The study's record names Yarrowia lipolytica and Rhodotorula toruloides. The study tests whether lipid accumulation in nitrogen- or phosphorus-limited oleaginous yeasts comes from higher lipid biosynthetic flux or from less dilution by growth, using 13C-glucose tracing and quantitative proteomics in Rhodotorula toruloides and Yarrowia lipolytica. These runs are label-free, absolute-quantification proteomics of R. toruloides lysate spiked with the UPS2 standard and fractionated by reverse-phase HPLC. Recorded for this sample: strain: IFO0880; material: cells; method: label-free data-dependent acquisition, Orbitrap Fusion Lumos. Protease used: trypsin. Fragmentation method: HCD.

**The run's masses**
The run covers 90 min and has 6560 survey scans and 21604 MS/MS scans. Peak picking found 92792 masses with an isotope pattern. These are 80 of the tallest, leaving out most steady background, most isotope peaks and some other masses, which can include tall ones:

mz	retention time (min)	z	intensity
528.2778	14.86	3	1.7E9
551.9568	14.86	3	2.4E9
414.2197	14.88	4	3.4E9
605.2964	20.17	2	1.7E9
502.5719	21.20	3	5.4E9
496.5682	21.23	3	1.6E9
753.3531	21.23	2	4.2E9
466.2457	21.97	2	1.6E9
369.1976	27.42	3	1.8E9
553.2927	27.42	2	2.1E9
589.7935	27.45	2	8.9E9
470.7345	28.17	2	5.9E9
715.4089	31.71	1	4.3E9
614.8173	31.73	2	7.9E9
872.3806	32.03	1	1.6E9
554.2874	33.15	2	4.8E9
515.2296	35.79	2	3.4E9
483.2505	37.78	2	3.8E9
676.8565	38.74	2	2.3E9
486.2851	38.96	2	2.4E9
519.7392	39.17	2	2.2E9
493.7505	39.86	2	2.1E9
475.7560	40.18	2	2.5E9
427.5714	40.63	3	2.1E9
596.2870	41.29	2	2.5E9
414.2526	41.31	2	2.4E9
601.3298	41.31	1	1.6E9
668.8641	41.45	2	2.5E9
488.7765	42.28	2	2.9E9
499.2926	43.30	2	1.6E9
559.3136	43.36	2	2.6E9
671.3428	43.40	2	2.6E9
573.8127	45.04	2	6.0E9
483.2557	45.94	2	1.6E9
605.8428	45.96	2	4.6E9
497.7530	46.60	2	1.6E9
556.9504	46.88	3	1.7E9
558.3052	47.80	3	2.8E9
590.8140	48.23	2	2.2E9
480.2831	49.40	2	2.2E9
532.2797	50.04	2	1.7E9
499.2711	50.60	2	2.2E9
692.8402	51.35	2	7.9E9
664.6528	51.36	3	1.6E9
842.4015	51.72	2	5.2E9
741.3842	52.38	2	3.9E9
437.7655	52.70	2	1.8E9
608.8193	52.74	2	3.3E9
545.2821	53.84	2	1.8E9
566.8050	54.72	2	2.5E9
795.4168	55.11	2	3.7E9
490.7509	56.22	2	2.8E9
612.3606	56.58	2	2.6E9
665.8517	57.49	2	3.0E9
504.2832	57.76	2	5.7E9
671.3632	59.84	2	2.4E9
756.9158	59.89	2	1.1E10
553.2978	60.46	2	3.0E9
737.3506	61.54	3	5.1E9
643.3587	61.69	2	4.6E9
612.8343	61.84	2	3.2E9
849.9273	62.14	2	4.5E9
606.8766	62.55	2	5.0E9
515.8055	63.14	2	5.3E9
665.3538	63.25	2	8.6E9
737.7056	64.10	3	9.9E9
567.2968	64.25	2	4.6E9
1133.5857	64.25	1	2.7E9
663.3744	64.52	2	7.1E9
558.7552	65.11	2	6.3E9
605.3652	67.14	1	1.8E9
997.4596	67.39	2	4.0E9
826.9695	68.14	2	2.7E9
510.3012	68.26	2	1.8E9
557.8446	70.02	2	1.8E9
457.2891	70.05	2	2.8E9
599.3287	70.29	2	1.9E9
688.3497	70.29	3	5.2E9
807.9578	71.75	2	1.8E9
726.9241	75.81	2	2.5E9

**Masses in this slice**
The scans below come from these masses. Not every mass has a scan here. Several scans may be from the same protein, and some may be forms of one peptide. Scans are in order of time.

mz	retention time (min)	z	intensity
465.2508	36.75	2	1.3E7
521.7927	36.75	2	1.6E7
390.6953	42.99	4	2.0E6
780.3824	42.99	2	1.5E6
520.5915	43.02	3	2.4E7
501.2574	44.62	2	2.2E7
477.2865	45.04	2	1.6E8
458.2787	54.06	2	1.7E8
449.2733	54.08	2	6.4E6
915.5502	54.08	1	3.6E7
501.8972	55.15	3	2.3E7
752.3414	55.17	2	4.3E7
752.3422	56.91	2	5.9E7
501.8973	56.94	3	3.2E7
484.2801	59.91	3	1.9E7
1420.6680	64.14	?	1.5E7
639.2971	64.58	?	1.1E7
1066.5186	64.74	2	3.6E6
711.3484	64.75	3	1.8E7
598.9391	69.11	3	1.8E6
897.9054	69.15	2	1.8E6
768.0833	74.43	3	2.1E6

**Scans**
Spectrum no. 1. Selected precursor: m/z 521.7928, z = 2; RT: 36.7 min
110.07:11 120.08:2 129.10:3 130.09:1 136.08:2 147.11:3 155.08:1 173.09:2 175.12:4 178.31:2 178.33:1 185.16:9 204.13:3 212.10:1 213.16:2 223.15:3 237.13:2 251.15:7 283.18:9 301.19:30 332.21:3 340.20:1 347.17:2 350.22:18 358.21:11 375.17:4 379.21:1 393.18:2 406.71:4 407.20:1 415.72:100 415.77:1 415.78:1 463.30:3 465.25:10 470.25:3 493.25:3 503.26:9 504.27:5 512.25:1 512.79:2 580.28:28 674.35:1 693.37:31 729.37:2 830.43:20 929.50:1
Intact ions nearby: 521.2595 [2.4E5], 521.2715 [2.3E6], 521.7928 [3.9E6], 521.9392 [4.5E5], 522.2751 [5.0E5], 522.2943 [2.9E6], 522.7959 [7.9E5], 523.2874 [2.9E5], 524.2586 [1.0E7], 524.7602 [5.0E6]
Proposed sequence: LVHLSNGFR
How sure: 99%
Fragment matches: y7^2+ at 415.72, y6 at 693.37, y5 at 580.28, y7 at 830.43, b3 at 350.22, H immonium at 110.07, y8^2+ at 465.25, a2 at 185.16, internal HL at 251.15, y7-H2O^2+ at 406.71, y1 at 175.12, internal HL-CO at 223.15, y4 at 493.25, b4 at 463.30, b3-H2O at 332.21, internal VH at 237.13, precursor-H2O^2+ at 512.79, b2 at 213.16, F immonium at 120.08, y3 at 379.21, y7-NH3^2+ at 407.20, y8 at 929.50

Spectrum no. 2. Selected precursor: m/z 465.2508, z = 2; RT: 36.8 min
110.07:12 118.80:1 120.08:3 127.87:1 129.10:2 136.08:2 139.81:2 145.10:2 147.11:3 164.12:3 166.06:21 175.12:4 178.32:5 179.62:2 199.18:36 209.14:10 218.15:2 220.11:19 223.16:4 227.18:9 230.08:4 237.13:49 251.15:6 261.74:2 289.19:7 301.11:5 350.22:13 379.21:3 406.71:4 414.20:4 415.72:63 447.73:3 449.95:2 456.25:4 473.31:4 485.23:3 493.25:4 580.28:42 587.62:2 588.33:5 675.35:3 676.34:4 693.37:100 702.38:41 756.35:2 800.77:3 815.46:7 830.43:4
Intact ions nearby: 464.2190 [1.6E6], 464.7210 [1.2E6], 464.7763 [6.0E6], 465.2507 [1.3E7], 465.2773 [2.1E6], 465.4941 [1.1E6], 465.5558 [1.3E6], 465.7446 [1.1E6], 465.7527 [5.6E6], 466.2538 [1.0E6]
Relative to scan 1, this peptide measures about 113.08 Da lighter. The two peak together, so the shorter may have broken off the longer in the ion source. Shared peaks include that scan's y1, y3, y4, y5, y6, y7 and y7^2+. Shifted by that mass: scan 1's b3 to 237.13 (b2 here), b4 to 350.22 (b3 here).
Proposed sequence: VHLSNGFR
How sure: 99%
Fragment matches: y6 at 693.37, y7^2+ at 415.72, b2 at 237.13, y5 at 580.28, b3 at 350.22, H immonium at 110.07, a2 at 209.14, internal HL at 251.15, y4 at 493.25, internal HL-CO at 223.16, y1 at 175.12, y6-NH3 at 676.34, y7 at 830.43, precursor-H2O^2+ at 456.25, y7-H2O^2+ at 406.71, y3 at 379.21, F immonium at 120.08, y6-H2O at 675.35

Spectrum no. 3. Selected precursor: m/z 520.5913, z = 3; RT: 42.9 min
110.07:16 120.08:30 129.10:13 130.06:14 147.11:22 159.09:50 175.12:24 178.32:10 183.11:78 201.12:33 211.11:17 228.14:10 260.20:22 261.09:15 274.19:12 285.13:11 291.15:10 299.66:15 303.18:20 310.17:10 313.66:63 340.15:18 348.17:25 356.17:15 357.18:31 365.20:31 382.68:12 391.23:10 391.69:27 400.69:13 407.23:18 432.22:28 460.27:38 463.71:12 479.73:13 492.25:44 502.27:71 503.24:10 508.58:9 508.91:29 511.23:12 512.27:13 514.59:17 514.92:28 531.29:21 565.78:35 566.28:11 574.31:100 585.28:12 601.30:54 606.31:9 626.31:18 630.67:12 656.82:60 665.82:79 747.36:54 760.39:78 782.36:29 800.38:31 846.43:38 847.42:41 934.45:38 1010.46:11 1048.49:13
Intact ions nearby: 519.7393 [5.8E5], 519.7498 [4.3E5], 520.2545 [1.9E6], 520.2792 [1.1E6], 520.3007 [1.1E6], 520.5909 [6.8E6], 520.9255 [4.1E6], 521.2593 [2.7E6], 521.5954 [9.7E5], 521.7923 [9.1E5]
Proposed sequence: ARHFNSSWNWVR
How sure: 99%
Fragment matches: y4 at 574.31, y5 at 760.39, b5^2+ at 313.66, W immonium at 159.09, y6 at 847.42, y7 at 934.45, y3 at 460.27, b3 at 365.20, b7 at 800.38, b6^2+ at 357.18, F immonium at 120.08, b7-H2O at 782.36, precursor-NH3^3+ at 514.92, b7-H2O^2+ at 391.69, y1 at 175.12, b5 at 626.31, precursor-H2O^3+ at 514.59, H immonium at 110.07, b4 at 512.27, y8 at 1048.49, b7^2+ at 400.69, y2 at 274.19, internal HF at 285.13, b2 at 228.14
Likely also present: EVEAFHVSEVEQR [z=3] - y2 at 303.18, y3 at 432.22, y4 at 531.29, y6 at 747.36, y7 at 846.43

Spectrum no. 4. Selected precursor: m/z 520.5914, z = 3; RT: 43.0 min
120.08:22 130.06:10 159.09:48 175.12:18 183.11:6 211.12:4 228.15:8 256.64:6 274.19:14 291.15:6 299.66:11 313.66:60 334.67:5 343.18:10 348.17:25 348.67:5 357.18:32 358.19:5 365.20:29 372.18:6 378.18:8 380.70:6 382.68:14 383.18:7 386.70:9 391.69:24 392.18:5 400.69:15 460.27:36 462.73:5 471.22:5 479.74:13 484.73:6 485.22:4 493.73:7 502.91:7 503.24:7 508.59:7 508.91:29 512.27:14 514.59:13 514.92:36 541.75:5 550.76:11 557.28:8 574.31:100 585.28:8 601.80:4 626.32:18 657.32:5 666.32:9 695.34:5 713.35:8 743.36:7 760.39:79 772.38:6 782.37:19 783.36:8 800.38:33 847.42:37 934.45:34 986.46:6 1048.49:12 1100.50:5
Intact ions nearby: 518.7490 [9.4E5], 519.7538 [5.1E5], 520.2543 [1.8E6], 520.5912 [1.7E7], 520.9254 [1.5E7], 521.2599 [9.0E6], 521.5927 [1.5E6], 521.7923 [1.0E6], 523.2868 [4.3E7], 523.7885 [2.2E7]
The same precursor as scan 3 and at about the same time. The peaks in common include scan 3's y1, y2, y3, y4, y5, y6, y7 and y8.
Proposed sequence: ARHFNSSWNWVR
How sure: 99%
Fragment matches: y4 at 574.31, y5 at 760.39, b5^2+ at 313.66, W immonium at 159.09, y6 at 847.42, y3 at 460.27, precursor-NH3^3+ at 514.92, y7 at 934.45, b7 at 800.38, b6^2+ at 357.18, b3 at 365.20, b7-H2O^2+ at 391.69, F immonium at 120.08, b7-H2O at 782.37, y1 at 175.12, b5 at 626.32, b7^2+ at 400.69, y2 at 274.19, b4 at 512.27, precursor-H2O^3+ at 514.59, y8 at 1048.49, b9^2+ at 550.76, b6 at 713.35, y4-NH3 at 557.28, b7-NH3 at 783.36, b2 at 228.15, y5-NH3 at 743.36, b8^2+ at 493.73, b8-H2O^2+ at 484.73, y5^2+ at 380.70, a7 at 772.38, b8 at 986.46, b4^2+ at 256.64, y5-NH3^2+ at 372.18, b9 at 1100.50, b9-H2O^2+ at 541.75, b7-NH3^2+ at 392.18, b6-H2O at 695.34, b2-NH3 at 211.12, b8-NH3^2+ at 485.22

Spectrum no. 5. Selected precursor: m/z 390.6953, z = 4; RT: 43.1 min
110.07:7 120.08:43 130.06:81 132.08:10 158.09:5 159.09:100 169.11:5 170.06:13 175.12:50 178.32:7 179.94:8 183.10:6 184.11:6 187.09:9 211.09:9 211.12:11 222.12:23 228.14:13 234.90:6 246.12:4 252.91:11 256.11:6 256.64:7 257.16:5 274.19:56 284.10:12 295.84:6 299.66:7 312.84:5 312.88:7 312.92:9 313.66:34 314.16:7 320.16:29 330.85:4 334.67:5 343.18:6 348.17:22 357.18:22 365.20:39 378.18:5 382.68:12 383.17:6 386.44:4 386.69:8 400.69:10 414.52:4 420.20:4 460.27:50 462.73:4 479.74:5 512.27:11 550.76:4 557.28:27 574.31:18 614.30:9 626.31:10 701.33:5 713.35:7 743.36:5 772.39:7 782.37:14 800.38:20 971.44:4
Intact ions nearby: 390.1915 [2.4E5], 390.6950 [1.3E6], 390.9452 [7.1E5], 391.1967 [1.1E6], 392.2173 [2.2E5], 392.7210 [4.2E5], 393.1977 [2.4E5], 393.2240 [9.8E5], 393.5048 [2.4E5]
Same neutral mass as scan 3, in a different charge state and at about the same time. Shared peaks include that scan's b5^2+, b6^2+, b7, b7^2+, y1, y2, y3 and y4.
Proposed sequence: ARHFNSSWNWVR
How sure: 99%
Fragment matches: W immonium at 159.09, y2 at 274.19, y3 at 460.27, y1 at 175.12, F immonium at 120.08, b3 at 365.20, b5^2+ at 313.66, y4-NH3 at 557.28, y3-NH3^2+ at 222.12, b6^2+ at 357.18, b7 at 800.38, y4 at 574.31, b7-H2O at 782.37, b2 at 228.14, b4 at 512.27, b2-NH3 at 211.12, b5 at 626.31, b7^2+ at 400.69, H immonium at 110.07, a7 at 772.39, b4^2+ at 256.64, b6 at 713.35, b3^2+ at 183.10, y1-NH3 at 158.09, y5-NH3 at 743.36, y2-NH3 at 257.16, precursor-NH3^4+ at 386.44, b9^2+ at 550.76

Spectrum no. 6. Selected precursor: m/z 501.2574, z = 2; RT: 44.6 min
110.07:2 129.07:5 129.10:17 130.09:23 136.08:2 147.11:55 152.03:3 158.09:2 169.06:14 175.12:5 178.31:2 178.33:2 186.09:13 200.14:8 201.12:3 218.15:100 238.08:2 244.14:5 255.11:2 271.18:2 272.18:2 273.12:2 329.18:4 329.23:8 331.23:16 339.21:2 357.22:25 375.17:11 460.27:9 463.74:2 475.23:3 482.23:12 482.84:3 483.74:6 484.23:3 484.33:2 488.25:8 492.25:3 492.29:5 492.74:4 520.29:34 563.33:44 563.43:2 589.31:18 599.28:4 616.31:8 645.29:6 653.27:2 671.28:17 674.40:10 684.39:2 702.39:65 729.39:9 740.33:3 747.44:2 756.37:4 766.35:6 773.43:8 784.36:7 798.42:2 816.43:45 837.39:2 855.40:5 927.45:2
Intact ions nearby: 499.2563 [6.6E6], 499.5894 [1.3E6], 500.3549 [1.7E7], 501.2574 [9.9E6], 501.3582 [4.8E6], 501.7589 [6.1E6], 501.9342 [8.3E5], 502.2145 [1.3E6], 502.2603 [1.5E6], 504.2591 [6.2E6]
Proposed sequence: RSIYC[+47.9847]IAK
How sure: 90%
Fragment matches: y2 at 218.15, y1 at 147.11, b4 at 520.29, b3 at 357.22, y1-NH3 at 130.09, b5 at 671.28, y1-H2O at 129.10, y3 at 331.23, y4 at 482.23, y2-H2O at 200.14, a3 at 329.23, b6 at 784.36, b6-H2O at 766.35, y5 at 645.29, a4 at 492.29, b2 at 244.14, b7 at 855.40, precursor-NH3^2+ at 492.74, a6 at 756.37, y2-NH3 at 201.12, precursor-H2O^2+ at 492.25, Y immonium at 136.08, b3-H2O at 339.21, b7-H2O at 837.39, b5-H2O at 653.27

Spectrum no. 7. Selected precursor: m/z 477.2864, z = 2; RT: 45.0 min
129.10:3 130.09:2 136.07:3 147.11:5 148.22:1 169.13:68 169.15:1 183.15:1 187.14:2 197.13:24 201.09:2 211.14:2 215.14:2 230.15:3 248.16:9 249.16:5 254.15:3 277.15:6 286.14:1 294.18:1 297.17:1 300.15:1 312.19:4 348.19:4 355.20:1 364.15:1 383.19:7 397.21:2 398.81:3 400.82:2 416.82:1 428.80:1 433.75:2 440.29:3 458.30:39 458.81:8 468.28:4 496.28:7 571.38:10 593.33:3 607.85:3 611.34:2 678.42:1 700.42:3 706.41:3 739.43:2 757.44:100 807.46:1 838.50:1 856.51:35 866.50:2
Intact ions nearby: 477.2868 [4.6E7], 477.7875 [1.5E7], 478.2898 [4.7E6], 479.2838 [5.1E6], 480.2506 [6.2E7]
Proposed sequence: PVGEIPLTK
How sure: 99%
Fragment matches: y7 at 757.44, a2 at 169.13, y4 at 458.30, y8 at 856.51, b2 at 197.13, y5 at 571.38, y2 at 248.16, b5 at 496.28, b4 at 383.19, y1 at 147.11, precursor-H2O^2+ at 468.28, internal PLT at 312.19, y1-H2O at 129.10, y4-H2O at 440.29, y6 at 700.42, b6 at 593.33, b7 at 706.41, b3 at 254.15, y2-H2O at 230.15, y1-NH3 at 130.09, internal GEIP at 397.21, internal LT-CO at 187.14, y7-H2O at 739.43, internal LT at 215.14, internal IP at 211.14, internal VGE at 286.14, internal IP-CO at 183.15, internal GEI at 300.15, a7 at 678.42, b8 at 807.46, y8-H2O at 838.50, a4 at 355.20, internal PLT-H2O at 294.18

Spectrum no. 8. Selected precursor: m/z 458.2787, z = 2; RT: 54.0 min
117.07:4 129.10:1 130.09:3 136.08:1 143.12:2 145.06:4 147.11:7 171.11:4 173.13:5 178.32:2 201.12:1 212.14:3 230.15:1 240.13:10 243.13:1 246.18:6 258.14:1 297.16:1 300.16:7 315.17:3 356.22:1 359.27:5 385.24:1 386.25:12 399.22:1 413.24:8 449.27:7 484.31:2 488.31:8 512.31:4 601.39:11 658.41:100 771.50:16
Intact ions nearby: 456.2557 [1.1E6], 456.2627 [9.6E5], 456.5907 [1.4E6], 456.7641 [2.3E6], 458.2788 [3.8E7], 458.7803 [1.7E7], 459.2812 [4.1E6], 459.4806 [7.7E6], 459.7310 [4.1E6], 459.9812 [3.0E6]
Proposed sequence: GSIGIEIVK
How sure: 99%
Fragment matches: y6 at 658.41, y7 at 771.50, y7^2+ at 386.25, y5 at 601.39, b3-H2O at 240.13, internal IGIE at 413.24, y4 at 488.31, internal GIE at 300.16, y1 at 147.11, precursor-H2O^2+ at 449.27, y2 at 246.18, y3 at 359.27, internal SI-CO at 173.13, b2 at 145.06, a2 at 117.07, internal IG at 171.11, y1-NH3 at 130.09, b4 at 315.17, internal IG-CO at 143.12, internal SI at 201.12, internal IE at 243.13, b4-H2O at 297.16, y1-H2O at 129.10, a3 at 230.15, internal IEI at 356.22, b3 at 258.14

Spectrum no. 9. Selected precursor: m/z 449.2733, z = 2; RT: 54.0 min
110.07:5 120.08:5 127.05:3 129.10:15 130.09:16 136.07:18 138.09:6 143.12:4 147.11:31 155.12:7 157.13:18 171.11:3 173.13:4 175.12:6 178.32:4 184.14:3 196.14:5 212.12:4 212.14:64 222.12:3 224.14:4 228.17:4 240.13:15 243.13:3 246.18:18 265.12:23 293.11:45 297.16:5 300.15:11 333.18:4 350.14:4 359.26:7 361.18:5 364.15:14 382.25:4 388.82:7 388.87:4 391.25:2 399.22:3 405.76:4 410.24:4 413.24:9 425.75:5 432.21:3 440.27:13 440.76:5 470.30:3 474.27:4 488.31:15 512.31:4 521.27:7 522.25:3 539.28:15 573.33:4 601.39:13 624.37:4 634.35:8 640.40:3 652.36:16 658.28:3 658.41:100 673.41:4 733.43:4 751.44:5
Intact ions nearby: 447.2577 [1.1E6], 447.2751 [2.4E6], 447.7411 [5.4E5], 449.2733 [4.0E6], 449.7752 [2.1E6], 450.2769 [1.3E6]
Against scan 8, this peptide measures about 18.01 Da lighter. The peaks in common include scan 8's y1, y2, y3, y4, y5 and y6. Moved by the same mass: that scan's b2 to 127.05, b3 to 240.13, b4 to 297.16.
Proposed sequence: GS[-18.0106]IGIEIVK
How sure: 85%
Alternatives: other, probability 15%
Fragment matches: y6 at 658.41, a3 at 212.14, y1 at 147.11, y2 at 246.18, b7 at 652.36, y1-NH3 at 130.09, y4 at 488.31, b3 at 240.13, b6 at 539.28, y1-H2O at 129.10, precursor-H2O^2+ at 440.27, y5 at 601.39, internal GIE at 300.15, internal IGIE at 413.24, b7-H2O at 634.35, y3 at 359.26, b6-H2O at 521.27, b4 at 297.16, precursor-NH3^2+ at 440.76, b8 at 751.44, internal IG-CO at 143.12, a5 at 382.25, b5 at 410.24, a7 at 624.37, y2-H2O at 228.17, internal IE at 243.13, b3-H2O at 222.12, y4-H2O at 470.30, internal IG at 171.11, y6-H2O at 640.40, b2 at 127.05

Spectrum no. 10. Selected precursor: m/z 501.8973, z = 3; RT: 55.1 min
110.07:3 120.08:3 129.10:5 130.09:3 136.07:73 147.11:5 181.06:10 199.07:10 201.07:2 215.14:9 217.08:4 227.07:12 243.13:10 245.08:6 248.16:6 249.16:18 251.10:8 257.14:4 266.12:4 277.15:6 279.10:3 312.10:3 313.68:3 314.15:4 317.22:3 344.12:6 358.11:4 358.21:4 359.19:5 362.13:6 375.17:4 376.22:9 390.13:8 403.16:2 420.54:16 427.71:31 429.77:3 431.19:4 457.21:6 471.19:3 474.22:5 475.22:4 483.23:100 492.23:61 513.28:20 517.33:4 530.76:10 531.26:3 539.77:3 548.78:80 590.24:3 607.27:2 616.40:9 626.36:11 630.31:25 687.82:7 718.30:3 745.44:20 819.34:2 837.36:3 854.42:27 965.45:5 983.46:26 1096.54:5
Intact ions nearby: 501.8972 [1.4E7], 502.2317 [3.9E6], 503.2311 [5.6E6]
Proposed sequence: EDYLEC[+125.0477]LHQTK
How sure: 99%
Fragment matches: y7-H2O^2+ at 483.23, y8^2+ at 548.78, Y immonium at 136.07, y7^2+ at 492.23, y6^2+ at 427.71, y6 at 854.42, y7 at 983.46, y9^2+ at 630.31, y4 at 513.28, internal YL-CO at 249.16, y9^3+ at 420.54, b2-H2O at 227.07, y5 at 626.36, internal LE at 243.13, internal LE-CO at 215.14, y3 at 376.22, b3-H2O at 390.13, internal DY-CO at 251.10, y10^2+ at 687.82, b2 at 245.08, y2 at 248.16, internal YL at 277.15, y8 at 1096.54, y1-H2O at 129.10, y1 at 147.11, y7-H2O at 965.45, y3-NH3 at 359.19, a2 at 217.08, internal EC[+125.0477] at 358.11, y3-H2O at 358.21, y4^2+ at 257.14, internal HQ at 266.12, internal LEC[+125.0477] at 471.19, H immonium at 110.07, internal DY at 279.10, y1-NH3 at 130.09, y5^2+ at 313.68, y8-H2O^2+ at 539.77, internal C[+125.0477]LHQ at 607.27
Likely also present: SGIEVTVLGK [z=2] - y3 at 317.22, y5 at 517.33, y6 at 616.40, y7 at 745.44

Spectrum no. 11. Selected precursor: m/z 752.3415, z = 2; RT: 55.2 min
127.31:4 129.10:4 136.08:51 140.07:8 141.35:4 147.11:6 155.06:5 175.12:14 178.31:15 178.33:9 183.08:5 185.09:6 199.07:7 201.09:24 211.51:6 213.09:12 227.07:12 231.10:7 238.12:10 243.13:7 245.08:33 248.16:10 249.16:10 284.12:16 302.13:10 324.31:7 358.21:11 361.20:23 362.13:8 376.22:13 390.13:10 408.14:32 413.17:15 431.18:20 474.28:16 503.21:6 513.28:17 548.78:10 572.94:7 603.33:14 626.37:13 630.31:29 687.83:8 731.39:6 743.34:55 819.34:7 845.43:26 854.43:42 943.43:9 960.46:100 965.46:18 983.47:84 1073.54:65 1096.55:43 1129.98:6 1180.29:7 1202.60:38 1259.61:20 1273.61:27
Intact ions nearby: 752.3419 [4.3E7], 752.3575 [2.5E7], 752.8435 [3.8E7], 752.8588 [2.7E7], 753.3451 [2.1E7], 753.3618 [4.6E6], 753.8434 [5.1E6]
Same neutral mass as scan 10, in a different charge state and at about the same time. Shared peaks include scan 10's y4, y5, y6, y7, y8, y8^2+, y9^2+ and y10^2+.
Proposed sequence: EDYLEC[+125.0477]LHQTK
How sure: 99%
Fragment matches: y7 at 983.47, precursor-H2O^2+ at 743.34, Y immonium at 136.08, y8 at 1096.55, y6 at 854.43, b2 at 245.08, b3 at 408.14, y9^2+ at 630.31, y9 at 1259.61, y7-H2O at 965.46, y4 at 513.28, y5 at 626.37, y3 at 376.22, b2-H2O at 227.07, y3-H2O at 358.21, y8^2+ at 548.78, b3-H2O at 390.13, y2 at 248.16, y10^2+ at 687.83, internal LE at 243.13, b4-H2O at 503.21, y1 at 147.11, y1-H2O at 129.10
Likely also present: ETAEIDNQEIWR [z=2] - y1 at 175.12, b2 at 231.10, b3 at 302.13, y2 at 361.20, b4 at 431.18, y3 at 474.28, y4 at 603.33, y6 at 845.43, y7 at 960.46, y8 at 1073.54

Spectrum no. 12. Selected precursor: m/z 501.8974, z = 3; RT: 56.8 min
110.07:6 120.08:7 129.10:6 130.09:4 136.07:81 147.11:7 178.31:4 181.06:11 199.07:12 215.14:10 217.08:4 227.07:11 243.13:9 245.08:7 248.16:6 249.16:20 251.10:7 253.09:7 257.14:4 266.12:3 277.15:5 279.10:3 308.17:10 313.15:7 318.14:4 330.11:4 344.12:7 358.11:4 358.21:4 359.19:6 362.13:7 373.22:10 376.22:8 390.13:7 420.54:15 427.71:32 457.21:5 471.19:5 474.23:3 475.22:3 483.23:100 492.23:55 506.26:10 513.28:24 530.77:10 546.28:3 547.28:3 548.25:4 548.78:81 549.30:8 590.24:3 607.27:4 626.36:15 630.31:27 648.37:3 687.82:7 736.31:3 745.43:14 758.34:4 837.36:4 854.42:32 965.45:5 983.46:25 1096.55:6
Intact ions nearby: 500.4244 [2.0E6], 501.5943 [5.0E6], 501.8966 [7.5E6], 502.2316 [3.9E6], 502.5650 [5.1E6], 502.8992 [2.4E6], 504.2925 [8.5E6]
Same precursor as scan 10, but 2 min later. Shared peaks include that scan's y6^2+, y7, y7^2+, y8, y8^2+, y9^2+, y9^3+ and y10^2+.
Proposed sequence: EDYLEC[+125.0477]LHQTK
How sure: 99%
Fragment matches: y7-H2O^2+ at 483.23, y8^2+ at 548.78, Y immonium at 136.07, y7^2+ at 492.23, y6 at 854.42, y6^2+ at 427.71, y9^2+ at 630.31, y7 at 983.46, y4 at 513.28, internal YL-CO at 249.16, y5 at 626.36, y9^3+ at 420.54, b2-H2O at 227.07, internal LE-CO at 215.14, internal LE at 243.13, y3 at 376.22, b3-H2O at 390.13, y10^2+ at 687.82, internal DY-CO at 251.10, b2 at 245.08, y1 at 147.11, H immonium at 110.07, y2 at 248.16, y8 at 1096.55, y1-H2O at 129.10, y3-NH3 at 359.19, y7-H2O at 965.45, internal LEC[+125.0477] at 471.19, internal YL at 277.15, a2 at 217.08, y3-H2O at 358.21, y1-NH3 at 130.09, internal EC[+125.0477] at 358.11, internal EC[+125.0477]-CO at 330.11, internal C[+125.0477]LHQ at 607.27, y4^2+ at 257.14, internal DY at 279.10, internal HQ at 266.12

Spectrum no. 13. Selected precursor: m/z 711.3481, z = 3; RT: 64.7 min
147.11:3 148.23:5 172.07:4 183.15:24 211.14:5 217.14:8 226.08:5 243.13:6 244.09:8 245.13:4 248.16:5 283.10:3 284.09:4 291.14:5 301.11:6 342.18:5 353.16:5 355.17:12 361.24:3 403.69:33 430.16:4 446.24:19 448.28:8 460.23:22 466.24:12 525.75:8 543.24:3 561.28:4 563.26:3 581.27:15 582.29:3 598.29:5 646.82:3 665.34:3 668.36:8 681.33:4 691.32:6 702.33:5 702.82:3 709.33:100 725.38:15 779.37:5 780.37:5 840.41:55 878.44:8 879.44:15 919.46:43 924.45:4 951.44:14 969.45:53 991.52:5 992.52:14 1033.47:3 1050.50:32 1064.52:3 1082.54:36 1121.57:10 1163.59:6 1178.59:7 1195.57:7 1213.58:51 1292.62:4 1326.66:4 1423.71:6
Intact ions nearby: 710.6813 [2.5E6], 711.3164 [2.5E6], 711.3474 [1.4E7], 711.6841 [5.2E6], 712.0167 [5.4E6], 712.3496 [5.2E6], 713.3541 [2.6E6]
Proposed sequence: HGSALDQPIMLEN[+0.9840]GGYSLTK
How sure: 99%
Fragment matches: b7 at 709.33, y8 at 840.41, y9 at 969.45, y11 at 1213.58, b9 at 919.46, y10 at 1082.54, b8^2+ at 403.69, b10 at 1050.50, internal PI-CO at 183.15, b9^2+ at 460.23, b6 at 581.27, y7 at 725.38, y9-H2O at 951.44, b7^2+ at 355.17, b5 at 466.24, internal DQ at 244.09, b10^2+ at 525.75, internal IM-CO at 217.14, y4 at 448.28, y6 at 668.36, y11-H2O at 1195.57, b11 at 1163.59, internal LE at 243.13, y13 at 1423.71, b7-H2O at 691.32, b4 at 353.16, y2 at 248.16, internal PI at 211.14, internal PIM at 342.18, b6^2+ at 291.14, b12 at 1292.62, y12 at 1326.66, internal IM at 245.13, a7 at 681.33, b10-NH3 at 1033.47, y10-H2O at 1064.52, b6-H2O at 563.26, y1 at 147.11, y3 at 361.24, b12^2+ at 646.82

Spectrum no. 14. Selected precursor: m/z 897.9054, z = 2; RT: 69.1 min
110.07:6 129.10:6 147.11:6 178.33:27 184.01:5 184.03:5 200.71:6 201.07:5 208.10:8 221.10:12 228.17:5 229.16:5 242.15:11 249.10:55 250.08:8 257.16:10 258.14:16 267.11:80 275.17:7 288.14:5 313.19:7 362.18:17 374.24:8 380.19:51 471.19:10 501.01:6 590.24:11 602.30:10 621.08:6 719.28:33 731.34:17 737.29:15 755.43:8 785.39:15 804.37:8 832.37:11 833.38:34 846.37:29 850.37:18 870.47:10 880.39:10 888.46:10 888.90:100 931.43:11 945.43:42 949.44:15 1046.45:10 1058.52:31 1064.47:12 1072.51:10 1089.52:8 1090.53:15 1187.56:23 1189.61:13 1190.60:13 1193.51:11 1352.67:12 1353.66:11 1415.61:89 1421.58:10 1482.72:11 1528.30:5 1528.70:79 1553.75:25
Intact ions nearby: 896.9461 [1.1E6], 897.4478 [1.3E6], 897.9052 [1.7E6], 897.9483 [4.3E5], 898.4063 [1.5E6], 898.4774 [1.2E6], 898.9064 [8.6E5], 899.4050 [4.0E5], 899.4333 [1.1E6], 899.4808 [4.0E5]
Proposed sequence: EHLC[+125.0477]EIVDEC[+125.0477]VQK
How sure: 99%
Fragment matches: precursor-H2O^2+ at 888.90, y10 at 1415.61, b2 at 267.11, y11 at 1528.70, b2-H2O at 249.10, b3 at 380.19, y7 at 945.43, y12^2+ at 833.38, b5-H2O at 719.28, y8 at 1058.52, y6 at 846.37, y9 at 1187.56, b6 at 850.37, b3-H2O at 362.18, y5 at 731.34, y2-NH3 at 258.14, b5 at 737.29, b7 at 949.44, b8 at 1064.47, b4-H2O at 590.24, b7-H2O at 931.43, b6-H2O at 832.37, b9 at 1193.51, y2-H2O at 257.16, y4 at 602.30, internal LC[+125.0477]E at 471.19, b8-H2O at 1046.45, b10 at 1421.58, y3 at 374.24, y2 at 275.17, H immonium at 110.07, y1 at 147.11, y1-H2O at 129.10

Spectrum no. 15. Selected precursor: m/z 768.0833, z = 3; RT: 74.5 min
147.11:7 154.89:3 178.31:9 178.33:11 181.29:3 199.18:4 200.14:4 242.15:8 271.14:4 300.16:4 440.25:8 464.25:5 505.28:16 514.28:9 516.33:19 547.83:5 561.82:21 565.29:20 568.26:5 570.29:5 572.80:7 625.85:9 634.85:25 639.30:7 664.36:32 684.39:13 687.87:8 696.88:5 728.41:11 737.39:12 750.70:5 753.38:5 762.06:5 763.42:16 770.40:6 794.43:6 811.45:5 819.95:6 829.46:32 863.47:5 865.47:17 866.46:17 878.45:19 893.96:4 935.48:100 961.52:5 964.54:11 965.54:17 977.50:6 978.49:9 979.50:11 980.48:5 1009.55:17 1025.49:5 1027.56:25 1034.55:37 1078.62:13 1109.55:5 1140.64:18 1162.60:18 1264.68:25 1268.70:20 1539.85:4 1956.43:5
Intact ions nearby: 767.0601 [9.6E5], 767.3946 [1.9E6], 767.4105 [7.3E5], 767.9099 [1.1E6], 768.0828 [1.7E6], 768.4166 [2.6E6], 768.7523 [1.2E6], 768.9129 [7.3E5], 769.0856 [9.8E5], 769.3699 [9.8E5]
Proposed sequence: FRVLPDTPTLQVGDVVTTTSR
How sure: 99%
Fragment matches: y9 at 935.48, y10 at 1034.55, y6 at 664.36, b7 at 829.46, b9 at 1027.56, b11^2+ at 634.85, b10-H2O^2+ at 561.82, b11 at 1268.70, y5 at 565.29, y8 at 878.45, b4 at 516.33, y11 at 1162.60, b10 at 1140.64, b9-H2O at 1009.55, b9-H2O^2+ at 505.28, y7 at 763.42, b12^2+ at 684.39, y14^2+ at 737.39, b6 at 728.41, b9^2+ at 514.28, b11-H2O^2+ at 625.85, internal PTLQ at 440.25, internal LQ at 242.15, y11-H2O^2+ at 572.80, b15^2+ at 819.95, y4 at 464.25, b18-H2O^2+ at 961.52, b7-H2O at 811.45, y17^2+ at 893.96, internal TPT at 300.16

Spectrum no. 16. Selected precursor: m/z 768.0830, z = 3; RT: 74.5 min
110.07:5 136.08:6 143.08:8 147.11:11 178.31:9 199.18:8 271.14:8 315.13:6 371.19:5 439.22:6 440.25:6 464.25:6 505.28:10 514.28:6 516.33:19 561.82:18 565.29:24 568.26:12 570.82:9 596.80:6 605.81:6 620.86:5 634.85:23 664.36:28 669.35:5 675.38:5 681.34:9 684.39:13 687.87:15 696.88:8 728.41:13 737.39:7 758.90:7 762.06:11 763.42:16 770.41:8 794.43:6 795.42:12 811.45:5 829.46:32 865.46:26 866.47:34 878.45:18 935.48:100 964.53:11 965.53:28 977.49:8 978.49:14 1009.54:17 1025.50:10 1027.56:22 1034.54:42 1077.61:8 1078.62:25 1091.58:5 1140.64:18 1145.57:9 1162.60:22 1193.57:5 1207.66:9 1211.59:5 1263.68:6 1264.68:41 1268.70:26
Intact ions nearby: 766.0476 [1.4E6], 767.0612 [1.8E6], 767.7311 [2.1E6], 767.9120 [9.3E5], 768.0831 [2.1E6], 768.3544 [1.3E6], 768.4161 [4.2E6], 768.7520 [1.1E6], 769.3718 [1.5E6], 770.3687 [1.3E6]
The same precursor as scan 15 and at about the same time. Shared peaks include that scan's y5, y6, y7, y8, y9, y10, y11 and y14^2+.
Proposed sequence: FRVLPDTPTLQVGDVVTTTSR
How sure: 99%
Fragment matches: y9 at 935.48, y10 at 1034.54, b7 at 829.46, y6 at 664.36, b11 at 1268.70, y5 at 565.29, b11^2+ at 634.85, b9 at 1027.56, y11 at 1162.60, b4 at 516.33, b10-H2O^2+ at 561.82, y8 at 878.45, b10 at 1140.64, b9-H2O at 1009.54, y7 at 763.42, b6 at 728.41, b12^2+ at 684.39, b9-H2O^2+ at 505.28, y11-NH3 at 1145.57, b10^2+ at 570.82, b14^2+ at 770.41, y14^2+ at 737.39, y4 at 464.25, internal PTLQ at 440.25, b9^2+ at 514.28, internal VGDV at 371.19, b12-H2O^2+ at 675.38, b7-H2O at 811.45

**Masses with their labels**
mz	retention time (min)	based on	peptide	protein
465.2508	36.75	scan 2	VHLSNGFR	Fatty acid synthase subunit alpha (A0A0K3C4G6)
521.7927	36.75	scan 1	LVHLSNGFR	Fatty acid synthase subunit alpha (A0A0K3C4G6)
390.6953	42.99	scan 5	ARHFNSSWNWVR	Fatty acid synthase subunit alpha (A0A0K3C4G6)
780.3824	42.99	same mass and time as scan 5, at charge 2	ARHFNSSWNWVR	Fatty acid synthase subunit alpha (A0A0K3C4G6)
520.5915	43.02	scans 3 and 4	ARHFNSSWNWVR	Fatty acid synthase subunit alpha (A0A0K3C4G6)
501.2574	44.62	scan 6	RSIYC[+47.9847]IAK	Fatty acid synthase subunit alpha (A0A0K3C4G6)
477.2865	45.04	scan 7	PVGEIPLTK	Fatty acid synthase subunit alpha (A0A0K3C4G6)
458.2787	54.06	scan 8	GSIGIEIVK	Fatty acid synthase subunit alpha (A0A0K3C4G6)
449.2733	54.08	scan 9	GS[-18.0106]IGIEIVK	Fatty acid synthase subunit alpha (A0A0K3C4G6)
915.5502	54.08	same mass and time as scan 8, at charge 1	GSIGIEIVK	Fatty acid synthase subunit alpha (A0A0K3C4G6)
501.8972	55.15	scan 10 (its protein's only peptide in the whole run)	EDYLEC[+125.0477]LHQTK	NADH dehydrogenase [ubiquinone] iron-sulfur protein 5 (A0A0K3CPN6) (rests on one peptide)
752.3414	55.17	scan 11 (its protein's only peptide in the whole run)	EDYLEC[+125.0477]LHQTK	NADH dehydrogenase [ubiquinone] iron-sulfur protein 5 (A0A0K3CPN6) (rests on one peptide)
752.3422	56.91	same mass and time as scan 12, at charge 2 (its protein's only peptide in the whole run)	EDYLEC[+125.0477]LHQTK	NADH dehydrogenase [ubiquinone] iron-sulfur protein 5 (A0A0K3CPN6) (rests on one peptide)
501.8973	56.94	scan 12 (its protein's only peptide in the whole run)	EDYLEC[+125.0477]LHQTK	NADH dehydrogenase [ubiquinone] iron-sulfur protein 5 (A0A0K3CPN6) (rests on one peptide)
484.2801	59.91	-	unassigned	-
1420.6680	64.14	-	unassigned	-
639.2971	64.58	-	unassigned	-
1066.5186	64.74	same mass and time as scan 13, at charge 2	HGSALDQPIMLEN[+0.9840]GGYSLTK	Fatty acid synthase subunit alpha (A0A0K3C4G6)
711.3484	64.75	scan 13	HGSALDQPIMLEN[+0.9840]GGYSLTK	Fatty acid synthase subunit alpha (A0A0K3C4G6)
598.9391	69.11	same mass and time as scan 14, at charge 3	EHLC[+125.0477]EIVDEC[+125.0477]VQK	Fatty acid synthase subunit alpha (A0A0K3C4G6)
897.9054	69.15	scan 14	EHLC[+125.0477]EIVDEC[+125.0477]VQK	Fatty acid synthase subunit alpha (A0A0K3C4G6)
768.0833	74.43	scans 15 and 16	FRVLPDTPTLQVGDVVTTTSR	Fatty acid synthase subunit alpha (A0A0K3C4G6)

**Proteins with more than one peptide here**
- Scans 1, 2, 3, 4, 5, 6, 7, 8, 9, 13, 14, 15 and 16: 9 peptides of Fatty acid synthase subunit alpha (FGENESH: predicted gene_1.360, A0A0K3C4G6). These scans cover residues 157-184, 349-368, 771-783, 962-969, 1044-1052, 1469-1480 and 1741-1749 of its 2928 residues.